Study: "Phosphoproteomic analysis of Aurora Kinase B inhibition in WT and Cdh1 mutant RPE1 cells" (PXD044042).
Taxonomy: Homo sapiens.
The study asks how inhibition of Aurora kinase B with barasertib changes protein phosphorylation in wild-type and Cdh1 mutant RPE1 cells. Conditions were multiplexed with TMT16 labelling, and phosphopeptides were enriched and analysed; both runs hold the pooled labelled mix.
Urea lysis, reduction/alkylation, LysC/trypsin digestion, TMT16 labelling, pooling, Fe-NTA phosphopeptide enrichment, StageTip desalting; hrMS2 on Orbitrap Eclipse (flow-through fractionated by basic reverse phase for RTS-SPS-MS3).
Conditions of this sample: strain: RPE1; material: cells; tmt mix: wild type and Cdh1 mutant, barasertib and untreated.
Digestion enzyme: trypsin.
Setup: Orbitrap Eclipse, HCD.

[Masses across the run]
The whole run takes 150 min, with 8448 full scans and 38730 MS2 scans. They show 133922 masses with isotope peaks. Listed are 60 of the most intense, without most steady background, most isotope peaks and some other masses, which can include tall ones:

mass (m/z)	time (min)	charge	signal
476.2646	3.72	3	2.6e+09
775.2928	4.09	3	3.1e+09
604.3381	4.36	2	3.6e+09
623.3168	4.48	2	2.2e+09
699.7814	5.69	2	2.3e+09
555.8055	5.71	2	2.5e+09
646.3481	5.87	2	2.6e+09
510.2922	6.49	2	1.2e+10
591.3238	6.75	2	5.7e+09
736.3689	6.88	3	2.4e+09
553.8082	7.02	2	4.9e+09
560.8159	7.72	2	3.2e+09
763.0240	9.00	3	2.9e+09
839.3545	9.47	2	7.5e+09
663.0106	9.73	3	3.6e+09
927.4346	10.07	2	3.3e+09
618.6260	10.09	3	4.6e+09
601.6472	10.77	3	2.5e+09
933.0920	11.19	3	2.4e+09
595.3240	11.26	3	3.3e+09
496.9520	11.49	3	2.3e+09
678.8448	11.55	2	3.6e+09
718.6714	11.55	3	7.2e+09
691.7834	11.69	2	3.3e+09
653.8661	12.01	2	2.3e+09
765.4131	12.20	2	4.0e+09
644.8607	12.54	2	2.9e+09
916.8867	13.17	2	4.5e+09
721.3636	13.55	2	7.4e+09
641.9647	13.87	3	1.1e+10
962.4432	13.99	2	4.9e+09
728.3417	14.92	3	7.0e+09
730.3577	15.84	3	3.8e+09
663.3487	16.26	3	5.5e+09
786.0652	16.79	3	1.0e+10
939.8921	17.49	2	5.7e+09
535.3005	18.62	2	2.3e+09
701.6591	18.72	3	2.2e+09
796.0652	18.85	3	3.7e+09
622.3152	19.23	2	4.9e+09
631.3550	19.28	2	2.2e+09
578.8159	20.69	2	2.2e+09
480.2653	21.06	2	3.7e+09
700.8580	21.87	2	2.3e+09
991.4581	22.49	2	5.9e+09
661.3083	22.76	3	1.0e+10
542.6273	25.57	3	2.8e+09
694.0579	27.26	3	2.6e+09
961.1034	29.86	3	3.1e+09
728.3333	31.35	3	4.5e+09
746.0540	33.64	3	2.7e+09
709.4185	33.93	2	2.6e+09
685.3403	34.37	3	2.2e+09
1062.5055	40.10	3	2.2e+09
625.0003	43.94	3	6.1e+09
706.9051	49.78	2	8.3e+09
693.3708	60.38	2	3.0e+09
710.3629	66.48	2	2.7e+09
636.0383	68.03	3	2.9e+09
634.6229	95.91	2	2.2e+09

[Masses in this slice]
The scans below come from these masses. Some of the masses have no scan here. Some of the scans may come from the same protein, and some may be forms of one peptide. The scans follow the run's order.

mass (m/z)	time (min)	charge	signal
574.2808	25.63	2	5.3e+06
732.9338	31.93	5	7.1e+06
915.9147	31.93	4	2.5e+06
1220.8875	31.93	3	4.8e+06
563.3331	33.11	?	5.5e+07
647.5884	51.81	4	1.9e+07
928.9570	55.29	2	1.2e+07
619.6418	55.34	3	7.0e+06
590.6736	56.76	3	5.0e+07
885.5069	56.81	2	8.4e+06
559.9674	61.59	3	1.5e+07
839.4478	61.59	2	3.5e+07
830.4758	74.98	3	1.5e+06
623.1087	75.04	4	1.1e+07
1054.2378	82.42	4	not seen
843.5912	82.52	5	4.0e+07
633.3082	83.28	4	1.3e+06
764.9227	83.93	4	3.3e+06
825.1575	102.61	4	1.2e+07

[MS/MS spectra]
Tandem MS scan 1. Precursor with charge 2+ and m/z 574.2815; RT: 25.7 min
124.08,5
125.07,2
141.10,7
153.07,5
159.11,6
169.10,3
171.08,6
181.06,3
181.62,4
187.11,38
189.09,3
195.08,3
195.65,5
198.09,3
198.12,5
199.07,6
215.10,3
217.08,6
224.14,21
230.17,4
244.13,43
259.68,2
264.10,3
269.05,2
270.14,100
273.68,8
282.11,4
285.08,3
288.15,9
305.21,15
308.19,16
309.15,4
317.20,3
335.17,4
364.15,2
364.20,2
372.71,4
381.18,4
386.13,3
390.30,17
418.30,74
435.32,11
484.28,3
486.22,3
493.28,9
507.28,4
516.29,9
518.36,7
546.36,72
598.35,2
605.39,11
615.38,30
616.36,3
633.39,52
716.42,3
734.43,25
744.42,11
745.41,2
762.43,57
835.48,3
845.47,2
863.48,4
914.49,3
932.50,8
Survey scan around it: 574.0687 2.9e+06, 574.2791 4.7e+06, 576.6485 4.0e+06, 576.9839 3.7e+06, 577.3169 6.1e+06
Possible peptides:
* [TMTpro]-LQSETS[Phospho]V (confidence 0.99)
From: Vang-like protein 1 (VANGL1, Q8TAA9) (or a close relative)
Annotation: 187.11 y2-H3PO4; 189.09 internal-SE-CO; 199.07 internal-SE-H2O; 217.08 internal-SE; 269.05 internal-TS[Phospho]; 285.08 y2; 288.15 y3-H3PO4; 305.21 tag ion; 386.13 y3; 390.30 a1; 418.30 b1; 518.36 a2; 546.36 b2; 605.39 a3; 615.38 b3-H2O; 616.36 b3-NH3; 633.39 b3; 734.43 a4; 744.42 b4-H2O; 745.41 b4-NH3; 762.43 b4; 835.48 a5; 845.47 b5-H2O; 863.48 b5; 932.50 b6-H3PO4

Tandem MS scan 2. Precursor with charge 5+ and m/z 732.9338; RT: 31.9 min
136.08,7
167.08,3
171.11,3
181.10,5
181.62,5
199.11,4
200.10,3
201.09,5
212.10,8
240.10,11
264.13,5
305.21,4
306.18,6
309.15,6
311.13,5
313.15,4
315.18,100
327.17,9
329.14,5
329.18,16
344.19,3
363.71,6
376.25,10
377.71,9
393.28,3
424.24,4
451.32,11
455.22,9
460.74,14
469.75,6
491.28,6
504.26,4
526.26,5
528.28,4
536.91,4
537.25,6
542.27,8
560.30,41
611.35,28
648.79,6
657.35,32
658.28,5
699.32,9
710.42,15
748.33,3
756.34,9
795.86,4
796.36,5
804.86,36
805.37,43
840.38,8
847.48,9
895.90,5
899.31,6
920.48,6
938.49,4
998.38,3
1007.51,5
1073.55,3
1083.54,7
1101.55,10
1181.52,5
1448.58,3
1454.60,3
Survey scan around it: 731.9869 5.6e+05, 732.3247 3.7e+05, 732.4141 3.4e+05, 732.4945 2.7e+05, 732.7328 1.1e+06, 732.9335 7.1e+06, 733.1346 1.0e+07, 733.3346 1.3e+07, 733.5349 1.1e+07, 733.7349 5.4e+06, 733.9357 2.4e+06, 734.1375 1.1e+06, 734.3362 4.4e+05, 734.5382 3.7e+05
Possible peptides:
* [TMTpro]-ADS[Phospho]PPPSYPTQQAEQAPNTC[Carbamidomethyl]EC[Carbamidomethyl]HVC[Carbamidomethyl]K[TMTpro] (confidence 0.99)
From: Protein FAM193A (FAM193A, P78312)
Annotation: 136.08 Y immonium; 171.11 internal-PT-CO; 181.10 internal-PT-H2O; 199.11 internal-PT; 200.10 internal-QA; 201.09 internal-AE; 212.10 internal-PN; 305.21 tag ion; 306.18 y2^2; 309.15 internal-PTQ-H2O; 311.13 internal-QAE-H2O; 313.15 internal-PNT; 327.17 internal-PTQ; 329.14 internal-QAE; 376.25 b1; 424.24 y4^2; 451.32 y1; 455.22 internal-PTQQ; 491.28 b2; 504.26 y5^2; 526.26 internal-PTQQA; 536.91 y10^3; 537.25 y10^3 13C; 560.30 b3-H3PO4; 611.35 y2; 648.79 y7^2; 657.35 b4-H3PO4; 658.28 b3; 699.32 y8^2; 710.42 y3; 756.34 y9^2; 795.86 y10-H2O^2; 796.36 y10-NH3^2; 804.86 y10^2; 805.37 y10^2 13C; 840.38 y11^2; 847.48 y4; 895.90 y12-NH3^2; 938.49 b7-H3PO4; 1007.51 y5; 1101.55 b8-H3PO4; 1181.52 b8-H2O

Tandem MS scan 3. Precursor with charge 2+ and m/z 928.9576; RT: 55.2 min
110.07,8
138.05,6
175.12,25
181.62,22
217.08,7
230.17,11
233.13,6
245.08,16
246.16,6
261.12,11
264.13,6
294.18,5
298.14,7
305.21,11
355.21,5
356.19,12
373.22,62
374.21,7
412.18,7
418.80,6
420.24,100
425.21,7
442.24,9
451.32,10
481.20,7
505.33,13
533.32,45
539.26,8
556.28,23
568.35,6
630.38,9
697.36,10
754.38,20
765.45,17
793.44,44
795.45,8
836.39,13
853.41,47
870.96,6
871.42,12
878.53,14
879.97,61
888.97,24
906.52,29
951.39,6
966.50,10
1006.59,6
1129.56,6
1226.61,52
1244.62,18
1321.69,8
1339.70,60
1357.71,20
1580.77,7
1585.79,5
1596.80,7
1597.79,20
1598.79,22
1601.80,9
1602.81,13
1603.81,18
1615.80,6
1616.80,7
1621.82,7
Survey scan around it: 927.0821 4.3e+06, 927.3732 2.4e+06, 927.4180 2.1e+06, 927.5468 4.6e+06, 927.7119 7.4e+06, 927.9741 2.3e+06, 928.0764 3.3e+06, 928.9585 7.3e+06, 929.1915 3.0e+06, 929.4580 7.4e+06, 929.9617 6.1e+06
Possible peptides:
* [TMTpro]-DLPYIPAENS[Phospho]PTR (confidence 0.99)
From: ATP-dependent RNA helicase DDX42 (DDX42, Q86XP3)
Annotation: 175.12 y1; 233.13 internal-PY-CO; 261.12 internal-PY; 298.14 internal-PAE; 305.21 tag ion; 355.21 y3-H2O; 356.19 y3-NH3; 373.22 y3; 374.21 internal-LPY; 412.18 internal-PAEN; 420.24 b1; 442.24 y4-H3PO4; 505.33 a2; 533.32 b2; 556.28 y5-H3PO4; 630.38 b3; 765.45 a4; 793.44 b4; 853.41 y8-H3PO4; 878.53 a5; 879.97 p-H3PO4^2; 906.52 b5; 951.39 y8; 966.50 y9-H3PO4; 1129.56 y10-H3PO4; 1226.61 y11-H3PO4; 1339.70 y12-H3PO4

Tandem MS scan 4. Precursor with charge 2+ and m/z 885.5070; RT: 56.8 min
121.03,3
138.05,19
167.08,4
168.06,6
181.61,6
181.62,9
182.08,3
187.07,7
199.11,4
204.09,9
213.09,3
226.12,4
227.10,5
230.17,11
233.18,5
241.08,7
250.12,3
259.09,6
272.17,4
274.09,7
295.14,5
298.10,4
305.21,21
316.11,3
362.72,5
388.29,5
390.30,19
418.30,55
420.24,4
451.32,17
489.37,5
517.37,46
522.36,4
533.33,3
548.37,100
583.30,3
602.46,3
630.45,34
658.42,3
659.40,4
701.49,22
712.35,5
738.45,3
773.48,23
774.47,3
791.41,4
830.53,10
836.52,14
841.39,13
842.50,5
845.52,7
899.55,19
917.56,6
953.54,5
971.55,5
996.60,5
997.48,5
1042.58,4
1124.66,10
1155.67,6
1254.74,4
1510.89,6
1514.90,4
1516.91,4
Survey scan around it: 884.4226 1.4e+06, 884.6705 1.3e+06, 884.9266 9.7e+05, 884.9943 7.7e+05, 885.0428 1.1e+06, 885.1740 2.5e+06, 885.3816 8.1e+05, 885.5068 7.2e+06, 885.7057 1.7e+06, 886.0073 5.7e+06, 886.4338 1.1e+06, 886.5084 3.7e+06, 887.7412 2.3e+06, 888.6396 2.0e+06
Possible peptides:
* [TMTpro]-LVLAES[Phospho]PQPK[TMTpro] (confidence 0.99)
From: Protein FAM193A (FAM193A, P78312)
Annotation: 226.12 internal-PQ; 305.21 tag ion; 390.30 a1; 418.30 b1; 451.32 y1; 489.37 a2; 517.37 b2; 548.37 y2; 602.46 a3; 630.45 b3; 658.42 y3-H2O; 659.40 y3-NH3; 701.49 b4; 773.48 y4; 830.53 b5; 836.52 p-H3PO4^2; 842.50 y5-H3PO4; 899.55 b6-H3PO4; 971.55 y6-H3PO4; 996.60 b7-H3PO4; 1042.58 y7-H3PO4; 1124.66 b8-H3PO4; 1155.67 y8-H3PO4; 1254.74 y9-H3PO4

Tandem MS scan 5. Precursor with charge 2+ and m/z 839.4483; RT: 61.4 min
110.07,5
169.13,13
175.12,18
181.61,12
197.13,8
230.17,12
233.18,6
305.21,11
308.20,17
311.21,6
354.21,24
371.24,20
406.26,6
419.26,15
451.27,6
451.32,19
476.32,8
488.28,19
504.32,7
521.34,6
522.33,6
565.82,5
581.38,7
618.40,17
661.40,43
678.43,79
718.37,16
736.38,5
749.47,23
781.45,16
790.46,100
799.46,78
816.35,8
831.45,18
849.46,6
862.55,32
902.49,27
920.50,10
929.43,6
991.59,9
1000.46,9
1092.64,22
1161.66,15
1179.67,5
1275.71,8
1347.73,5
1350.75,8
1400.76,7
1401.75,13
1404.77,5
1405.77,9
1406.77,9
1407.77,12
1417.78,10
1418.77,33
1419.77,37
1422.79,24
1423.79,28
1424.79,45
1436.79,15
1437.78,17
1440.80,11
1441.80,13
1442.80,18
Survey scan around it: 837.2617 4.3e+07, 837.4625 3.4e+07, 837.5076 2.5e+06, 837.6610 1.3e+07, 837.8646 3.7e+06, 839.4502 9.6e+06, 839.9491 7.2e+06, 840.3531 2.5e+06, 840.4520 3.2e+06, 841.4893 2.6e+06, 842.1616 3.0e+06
Possible peptides:
* [TMTpro]-NS[Phospho]TELAPPLPVR (confidence 0.99)
From: Dedicator of cytokinesis protein 5 (DOCK5, Q9H7D0)
Annotation: 169.13 internal-PV-CO; 175.12 y1; 197.13 internal-PV; 305.21 tag ion; 308.20 internal-PPL; 354.21 y3-NH3; 371.24 y3; 419.26 b1; 488.28 b2-H3PO4; 504.32 internal-PPLPV; 581.38 y5; 661.40 y6-NH3; 678.43 y6; 718.37 b4-H3PO4; 749.47 y7; 790.46 p-H3PO4^2; 816.35 b4; 831.45 b5-H3PO4; 862.55 y8; 902.49 b6-H3PO4; 929.43 b5; 991.59 y9; 1000.46 b6; 1092.64 y10; 1161.66 y11-H3PO4

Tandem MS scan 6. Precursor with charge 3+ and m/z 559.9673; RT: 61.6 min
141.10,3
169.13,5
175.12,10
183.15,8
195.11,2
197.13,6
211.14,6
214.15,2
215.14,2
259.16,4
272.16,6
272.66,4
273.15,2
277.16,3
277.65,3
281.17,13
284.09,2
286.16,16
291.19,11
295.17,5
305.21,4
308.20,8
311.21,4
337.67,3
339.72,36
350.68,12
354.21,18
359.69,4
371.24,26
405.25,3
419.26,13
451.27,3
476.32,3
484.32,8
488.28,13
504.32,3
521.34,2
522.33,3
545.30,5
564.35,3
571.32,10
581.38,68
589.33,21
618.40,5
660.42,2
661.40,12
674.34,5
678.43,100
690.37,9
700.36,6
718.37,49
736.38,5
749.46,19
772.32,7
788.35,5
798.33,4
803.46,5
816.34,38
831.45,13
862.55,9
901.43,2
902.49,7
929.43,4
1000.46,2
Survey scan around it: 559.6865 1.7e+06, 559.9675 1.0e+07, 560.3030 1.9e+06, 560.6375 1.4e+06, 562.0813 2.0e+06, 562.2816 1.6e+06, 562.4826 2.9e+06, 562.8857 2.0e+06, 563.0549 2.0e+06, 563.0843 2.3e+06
Same neutral mass as scan 5, at another charge and at about the same time. Recurring here: scan 5's b5, b6, y1, y3, y5, y6, y7 and y8.
Possible peptides:
* [TMTpro]-NS[Phospho]TELAPPLPVR (confidence 0.95)
From: Dedicator of cytokinesis protein 5 (DOCK5, Q9H7D0)
Annotation: 169.13 internal-PV-CO; 175.12 y1; 183.15 internal-PL-CO; 195.11 internal-PP; 197.13 internal-PV; 211.14 internal-PL; 291.19 y5^2; 305.21 tag ion; 308.20 internal-PPL; 339.72 y6^2; 354.21 y3-NH3; 371.24 y3; 405.25 internal-PPLP; 419.26 b1; 484.32 y4; 488.28 b2-H3PO4; 504.32 internal-PPLPV; 564.35 y5-NH3; 581.38 y5; 589.33 b3-H3PO4; 661.40 y6-NH3; 678.43 y6; 718.37 b4-H3PO4; 749.46 y7; 788.35 a4; 798.33 b4-H2O; 816.34 b4; 831.45 b5-H3PO4; 862.55 y8; 901.43 a5; 902.49 b6-H3PO4; 929.43 b5; 1000.46 b6

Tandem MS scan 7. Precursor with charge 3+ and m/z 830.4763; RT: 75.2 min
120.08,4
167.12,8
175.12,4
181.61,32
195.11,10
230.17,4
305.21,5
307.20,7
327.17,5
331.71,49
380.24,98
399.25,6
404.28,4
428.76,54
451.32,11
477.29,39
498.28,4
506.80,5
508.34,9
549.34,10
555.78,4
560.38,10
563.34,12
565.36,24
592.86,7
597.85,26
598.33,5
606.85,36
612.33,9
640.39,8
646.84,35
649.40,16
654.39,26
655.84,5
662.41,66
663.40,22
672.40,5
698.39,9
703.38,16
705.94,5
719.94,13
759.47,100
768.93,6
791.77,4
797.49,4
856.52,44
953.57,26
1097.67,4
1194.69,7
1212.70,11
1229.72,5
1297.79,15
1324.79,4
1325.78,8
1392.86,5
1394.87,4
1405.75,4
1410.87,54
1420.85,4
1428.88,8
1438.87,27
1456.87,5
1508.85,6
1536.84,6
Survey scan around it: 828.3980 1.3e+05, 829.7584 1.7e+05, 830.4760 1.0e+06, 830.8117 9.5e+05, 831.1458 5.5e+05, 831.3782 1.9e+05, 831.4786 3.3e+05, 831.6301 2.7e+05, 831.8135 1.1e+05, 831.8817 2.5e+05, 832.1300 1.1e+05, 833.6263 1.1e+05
Possible peptides:
* [TMTpro]-VRPAS[Phospho]TGGLSLLPPPPGGK[TMTpro] (confidence 0.95)
* [TMTpro]-VRPAST[Phospho]GGLSLLPPPPGGK[TMTpro] (confidence 0.05)
The site of the modification is ambiguous.
From: Adaptin ear-binding coat-associated protein 2 (NECAP2, Q9NVZ3)
Annotation, assuming the first: 167.12 internal-PP-CO; 195.11 internal-PP; 305.21 tag ion; 331.71 y4^2; 380.24 y5^2; 399.25 b5-H3PO4^2; 404.28 b1; 428.76 y6^2; 451.32 y1; 477.29 y7^2; 506.80 b8-H3PO4^2; 508.34 y2; 555.78 b8^2; 560.38 b2; 563.34 b9-H3PO4^2; 565.36 y3; 606.85 b10-H3PO4^2; 612.33 b9^2; 646.84 b10-H2O^2; 655.84 b10^2; 662.41 y4; 663.40 b11-H3PO4^2; 703.38 b11-H2O^2; 719.94 b12-H3PO4^2; 759.47 y5; 768.93 b12^2; 797.49 b5-H3PO4; 856.52 y6; 953.57 y7; 1212.70 b10-H3PO4; 1325.78 b11-H3PO4; 1405.75 b11-H2O; 1438.87 b12-H3PO4; 1508.85 a12; 1536.84 b12

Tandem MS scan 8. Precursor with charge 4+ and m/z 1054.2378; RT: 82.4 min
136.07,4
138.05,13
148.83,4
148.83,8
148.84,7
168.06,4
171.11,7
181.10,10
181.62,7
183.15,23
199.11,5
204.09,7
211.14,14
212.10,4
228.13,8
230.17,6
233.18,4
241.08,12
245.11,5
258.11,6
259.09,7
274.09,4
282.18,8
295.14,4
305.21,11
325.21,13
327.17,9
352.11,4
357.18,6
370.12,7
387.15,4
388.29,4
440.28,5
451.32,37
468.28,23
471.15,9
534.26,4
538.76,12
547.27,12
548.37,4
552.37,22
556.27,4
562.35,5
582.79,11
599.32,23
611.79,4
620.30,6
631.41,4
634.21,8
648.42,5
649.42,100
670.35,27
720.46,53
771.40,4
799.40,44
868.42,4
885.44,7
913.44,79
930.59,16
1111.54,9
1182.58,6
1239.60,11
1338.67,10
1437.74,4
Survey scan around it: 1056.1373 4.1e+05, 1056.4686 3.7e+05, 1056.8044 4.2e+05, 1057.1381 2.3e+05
Possible peptides:
* [TMTpro]-YMAENPTAGVVQEEEEDNLEYDS[Phospho]DGNPIAPTK[TMTpro] (confidence 0.75)
* [TMTpro]-YMAENPTAGVVQEEEEDNLEY[Phospho]DSDGNPIAPTK[TMTpro] (confidence 0.15)
The site of the modification is ambiguous.
From: ATP-dependent RNA helicase DDX42 (DDX42, Q86XP3)
Annotation, assuming the first: 136.07 Y immonium; 171.11 internal-PT-CO; 181.10 internal-PT-H2O; 183.15 internal-PI-CO; 199.11 internal-PT; 211.14 internal-PI; 212.10 internal-NP; 228.13 internal-VQ; 241.08 internal-EE-H2O; 258.11 internal-QE; 259.09 internal-EE; 282.18 internal-PIA; 305.21 tag ion; 325.21 y3^2; 327.17 internal-PTAG; 357.18 internal-VQE; 387.15 internal-QEE; 440.28 a1; 451.32 y1; 468.28 b1; 552.37 y2; 599.32 b2; 631.41 y3-H2O; 649.42 y3; 670.35 b3; 720.46 y4; 771.40 a4; 799.40 b4; 885.44 a5; 913.44 b5; 930.59 y6; 1111.54 b7; 1182.58 b8; 1239.60 b9; 1338.67 b10; 1437.74 b11

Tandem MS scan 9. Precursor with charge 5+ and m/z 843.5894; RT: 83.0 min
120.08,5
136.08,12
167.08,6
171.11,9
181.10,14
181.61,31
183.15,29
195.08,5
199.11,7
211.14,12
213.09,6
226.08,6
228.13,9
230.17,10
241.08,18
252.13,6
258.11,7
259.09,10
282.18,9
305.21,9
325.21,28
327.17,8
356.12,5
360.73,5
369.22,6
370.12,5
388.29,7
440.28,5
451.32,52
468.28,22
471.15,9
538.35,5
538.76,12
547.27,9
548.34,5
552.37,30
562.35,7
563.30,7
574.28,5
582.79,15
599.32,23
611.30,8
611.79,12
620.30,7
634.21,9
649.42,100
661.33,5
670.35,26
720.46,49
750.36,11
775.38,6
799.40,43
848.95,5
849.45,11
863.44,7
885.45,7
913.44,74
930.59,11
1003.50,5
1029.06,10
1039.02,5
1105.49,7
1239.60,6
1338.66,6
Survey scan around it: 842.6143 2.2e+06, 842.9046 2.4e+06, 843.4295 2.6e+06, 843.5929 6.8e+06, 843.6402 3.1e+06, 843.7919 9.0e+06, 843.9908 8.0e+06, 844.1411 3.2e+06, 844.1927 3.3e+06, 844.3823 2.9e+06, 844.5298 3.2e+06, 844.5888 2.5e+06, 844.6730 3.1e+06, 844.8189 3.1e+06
Possible peptides:
* [TMTpro]-YMAENPTAGVVQEEEEDNLEYDS[Phospho]DGNPIAPTK[TMTpro] (confidence 0.55)
* [TMTpro]-YMAENPTAGVVQEEEEDNLEY[Phospho]DSDGNPIAPTK[TMTpro] (confidence 0.20)
* [TMTpro]-YMAENPT[Phospho]AGVVQEEEEDNLEYDSDGNPIAPTK[TMTpro] (confidence 0.15)
The site of the modification is ambiguous.
From: ATP-dependent RNA helicase DDX42 (DDX42, Q86XP3)
Annotation, assuming the first: 136.08 Y immonium; 171.11 internal-PT-CO; 181.10 internal-PT-H2O; 183.15 internal-PI-CO; 199.11 internal-PT; 211.14 internal-PI; 228.13 internal-VQ; 241.08 internal-EE-H2O; 258.11 internal-QE; 259.09 internal-EE; 282.18 internal-PIA; 305.21 tag ion; 325.21 y3^2; 327.17 internal-PTAG; 360.73 y4^2; 440.28 a1; 451.32 y1; 468.28 b1; 552.37 y2; 599.32 b2; 649.42 y3; 670.35 b3; 720.46 y4; 799.40 b4; 885.45 a5; 913.44 b5; 930.59 y6; 1239.60 b9; 1338.66 b10

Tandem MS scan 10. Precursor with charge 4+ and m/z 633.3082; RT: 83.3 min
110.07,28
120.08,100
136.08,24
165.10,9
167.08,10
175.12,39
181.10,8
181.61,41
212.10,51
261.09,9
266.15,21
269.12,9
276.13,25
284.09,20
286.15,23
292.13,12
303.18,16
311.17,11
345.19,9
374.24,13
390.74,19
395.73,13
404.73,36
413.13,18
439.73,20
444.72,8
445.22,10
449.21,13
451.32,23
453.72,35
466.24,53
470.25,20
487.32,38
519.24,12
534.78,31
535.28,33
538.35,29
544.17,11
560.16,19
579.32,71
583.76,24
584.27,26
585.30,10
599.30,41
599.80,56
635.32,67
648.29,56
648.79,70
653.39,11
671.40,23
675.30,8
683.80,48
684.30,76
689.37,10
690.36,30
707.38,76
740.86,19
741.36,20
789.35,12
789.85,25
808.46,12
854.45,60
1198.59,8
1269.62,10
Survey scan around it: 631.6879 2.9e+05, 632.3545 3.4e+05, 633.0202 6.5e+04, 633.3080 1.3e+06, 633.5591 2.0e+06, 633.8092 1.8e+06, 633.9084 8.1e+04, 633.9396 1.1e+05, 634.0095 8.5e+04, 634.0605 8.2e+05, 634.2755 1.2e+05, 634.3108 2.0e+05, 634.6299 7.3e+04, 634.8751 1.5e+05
Possible peptides:
* [TMTpro]-S[Phospho]LPSHMEEAPNVFQLYQR (confidence 0.99)
From: Intermembrane lipid transfer protein VPS13D (VPS13D, Q5THJ4)
Annotation: 110.07 H immonium; 120.08 F immonium; 136.08 Y immonium; 175.12 y1; 212.10 internal-PN; 261.09 internal-ME; 276.13 internal-FQ; 286.15 y2-NH3; 292.13 internal-YQ; 303.18 y2; 311.17 internal-PNV; 404.73 b5-H3PO4^2; 444.72 b5-H2O^2; 449.21 y3-NH3; 453.72 b5^2; 466.24 y3; 470.25 b6-H3PO4^2; 487.32 b2-H3PO4; 519.24 b6^2; 534.78 b7-H3PO4^2; 535.28 b7-H3PO4^2 13C; 579.32 y4; 583.76 b7^2; 584.27 b7^2 13C; 585.30 b2; 599.30 b8-H3PO4^2; 599.80 b8-H3PO4^2 13C; 648.29 b8^2; 648.79 b8^2 13C; 671.40 b4-H3PO4; 683.80 b9^2; 684.30 b9^2 13C; 690.36 y5-NH3; 707.38 y5; 789.35 b11^2; 808.46 b5-H3PO4; 854.45 y6

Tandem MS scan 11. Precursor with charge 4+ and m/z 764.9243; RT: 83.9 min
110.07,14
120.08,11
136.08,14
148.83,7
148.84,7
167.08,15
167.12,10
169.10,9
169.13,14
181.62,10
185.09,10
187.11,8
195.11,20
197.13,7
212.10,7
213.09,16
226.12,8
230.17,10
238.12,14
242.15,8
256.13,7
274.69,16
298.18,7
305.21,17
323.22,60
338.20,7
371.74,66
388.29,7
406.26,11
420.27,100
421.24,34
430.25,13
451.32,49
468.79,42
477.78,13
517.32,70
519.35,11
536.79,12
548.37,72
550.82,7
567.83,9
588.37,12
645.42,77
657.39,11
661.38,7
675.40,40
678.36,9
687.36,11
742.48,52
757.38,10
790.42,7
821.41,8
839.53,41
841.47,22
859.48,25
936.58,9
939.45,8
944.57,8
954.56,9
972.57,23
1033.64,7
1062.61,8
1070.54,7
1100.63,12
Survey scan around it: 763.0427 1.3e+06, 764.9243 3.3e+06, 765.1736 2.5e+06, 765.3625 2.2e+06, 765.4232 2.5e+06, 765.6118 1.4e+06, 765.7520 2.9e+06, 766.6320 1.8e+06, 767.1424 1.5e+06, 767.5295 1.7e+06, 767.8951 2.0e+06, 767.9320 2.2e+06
Possible peptides:
* [TMTpro]-TLSS[Phospho]PSLQTDGIAATPVPPPPPPK[TMTpro] (confidence 0.45)
* [TMTpro]-TLS[Phospho]SPSLQTDGIAATPVPPPPPPK[TMTpro] (confidence 0.40)
The site of the modification is ambiguous.
From: Dedicator of cytokinesis protein 5 (DOCK5, Q9H7D0)
Annotation, assuming the first: 167.08 internal-PS-H2O; 167.12 internal-PP-CO; 169.13 internal-PV-CO; 185.09 internal-PS; 195.11 internal-PP; 197.13 internal-PV; 242.15 internal-LQ; 274.69 y2^2; 298.18 internal-PSL; 305.21 tag ion; 323.22 y3^2; 371.74 y4^2; 406.26 b1; 420.27 y5^2; 451.32 y1; 468.79 y6^2; 517.32 y7^2; 519.35 b2; 548.37 y2; 588.37 b3-H2O; 645.42 y3; 657.39 y10-NH3^2; 675.40 b4-H3PO4; 742.48 y4; 839.53 y5; 859.48 b6-H3PO4; 936.58 y6; 939.45 b6-H2O; 972.57 b7-H3PO4; 1033.64 y7; 1070.54 b7; 1100.63 b8-H3PO4

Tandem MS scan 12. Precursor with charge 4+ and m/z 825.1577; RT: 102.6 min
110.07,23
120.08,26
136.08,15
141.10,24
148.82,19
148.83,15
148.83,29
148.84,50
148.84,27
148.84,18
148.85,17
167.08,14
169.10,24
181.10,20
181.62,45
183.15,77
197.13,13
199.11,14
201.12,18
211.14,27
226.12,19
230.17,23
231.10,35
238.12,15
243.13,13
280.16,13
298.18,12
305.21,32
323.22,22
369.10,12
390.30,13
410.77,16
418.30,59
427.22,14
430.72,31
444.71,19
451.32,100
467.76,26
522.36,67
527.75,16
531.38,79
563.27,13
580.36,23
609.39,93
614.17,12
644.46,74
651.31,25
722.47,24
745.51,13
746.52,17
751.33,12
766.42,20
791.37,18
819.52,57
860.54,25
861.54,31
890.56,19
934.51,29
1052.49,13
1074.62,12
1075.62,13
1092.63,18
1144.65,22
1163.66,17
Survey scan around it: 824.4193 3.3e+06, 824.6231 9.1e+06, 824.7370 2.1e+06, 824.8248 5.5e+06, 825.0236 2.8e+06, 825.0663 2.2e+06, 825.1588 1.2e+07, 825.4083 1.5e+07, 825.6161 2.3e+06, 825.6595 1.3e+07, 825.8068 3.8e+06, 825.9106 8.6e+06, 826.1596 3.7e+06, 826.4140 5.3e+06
Possible peptides:
* [TMTpro]-LILTDS[Phospho]GSAPTFC[Carbamidomethyl]SDDEDVAPLSAK[TMTpro] (confidence 0.60)
* [TMTpro]-LILTDSGS[Phospho]APTFC[Carbamidomethyl]SDDEDVAPLSAK[TMTpro] (confidence 0.35)
The site of the modification is ambiguous.
From: Protein FAM193A (FAM193A, P78312)
Annotation, assuming the first: 120.08 F immonium; 280.16 internal-PLS-H2O; 298.18 internal-PLS; 305.21 tag ion; 390.30 a1; 418.30 b1; 451.32 y1; 522.36 y2; 531.38 b2; 609.39 y3; 644.46 b3; 722.47 y4; 745.51 b4; 819.52 y5; 860.54 b5; 890.56 y6; 1144.65 b9-H3PO4

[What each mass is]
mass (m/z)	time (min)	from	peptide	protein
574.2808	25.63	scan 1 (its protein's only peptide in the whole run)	[TMTpro]-LQSETS[Phospho]V	VANGL1 (or a close relative) (rests on one peptide)
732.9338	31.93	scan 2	[TMTpro]-ADS[Phospho]PPPSYPTQQAEQAPNTC[Carbamidomethyl]EC[Carbamidomethyl]HVC[Carbamidomethyl]K[TMTpro]	FAM193A
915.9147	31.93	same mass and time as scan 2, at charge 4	[TMTpro]-ADS[Phospho]PPPSYPTQQAEQAPNTC[Carbamidomethyl]EC[Carbamidomethyl]HVC[Carbamidomethyl]K[TMTpro]	FAM193A
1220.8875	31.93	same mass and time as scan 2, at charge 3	[TMTpro]-ADS[Phospho]PPPSYPTQQAEQAPNTC[Carbamidomethyl]EC[Carbamidomethyl]HVC[Carbamidomethyl]K[TMTpro]	FAM193A
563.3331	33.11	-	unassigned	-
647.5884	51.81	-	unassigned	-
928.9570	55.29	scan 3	[TMTpro]-DLPYIPAENS[Phospho]PTR	DDX42
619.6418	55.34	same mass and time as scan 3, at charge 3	[TMTpro]-DLPYIPAENS[Phospho]PTR	DDX42
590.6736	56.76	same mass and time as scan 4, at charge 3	[TMTpro]-LVLAES[Phospho]PQPK[TMTpro]	FAM193A
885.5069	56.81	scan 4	[TMTpro]-LVLAES[Phospho]PQPK[TMTpro]	FAM193A
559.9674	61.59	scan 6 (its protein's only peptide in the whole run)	[TMTpro]-NS[Phospho]TELAPPLPVR	DOCK5 (rests on one peptide)
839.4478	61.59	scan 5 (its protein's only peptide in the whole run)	[TMTpro]-NS[Phospho]TELAPPLPVR	DOCK5 (rests on one peptide)
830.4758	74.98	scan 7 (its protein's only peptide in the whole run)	[TMTpro]-VRPAS[Phospho]TGGLSLLPPPPGGK[TMTpro] (site uncertain)	NECAP2 (rests on one peptide)
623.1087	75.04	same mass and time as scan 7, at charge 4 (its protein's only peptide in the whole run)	[TMTpro]-VRPAS[Phospho]TGGLSLLPPPPGGK[TMTpro] (site uncertain)	NECAP2 (rests on one peptide)
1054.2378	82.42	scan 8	[TMTpro]-YMAENPTAGVVQEEEEDNLEYDS[Phospho]DGNPIAPTK[TMTpro] (site uncertain)	DDX42
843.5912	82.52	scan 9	[TMTpro]-YMAENPTAGVVQEEEEDNLEYDS[Phospho]DGNPIAPTK[TMTpro] (site uncertain)	DDX42
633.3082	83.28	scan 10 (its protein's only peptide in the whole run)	[TMTpro]-S[Phospho]LPSHMEEAPNVFQLYQR	VPS13D (rests on one peptide)
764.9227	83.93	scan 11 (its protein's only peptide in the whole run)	[TMTpro]-TLSS[Phospho]PSLQTDGIAATPVPPPPPPK[TMTpro] (site uncertain)	DOCK5 (rests on one peptide)
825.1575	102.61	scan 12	[TMTpro]-LILTDS[Phospho]GSAPTFC[Carbamidomethyl]SDDEDVAPLSAK[TMTpro] (site uncertain)	FAM193A

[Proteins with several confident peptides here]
- Scans 2, 4 and 12: 3 peptides of Protein FAM193A (FAM193A, P78312). These scans cover residues 280-304, 391-416 and 1139-1148 of its 1265 residues.
- Scans 3, 8 and 9: 2 peptides of ATP-dependent RNA helicase DDX42 (DDX42, Q86XP3). These scans cover residues 87-99 and 163-194 of its 938 residues.
- Scans 5, 6 and 11: 2 peptides of Dedicator of cytokinesis protein 5 (DOCK5, Q9H7D0). These scans cover residues 1800-1823 and 1833-1844 of its 1870 residues.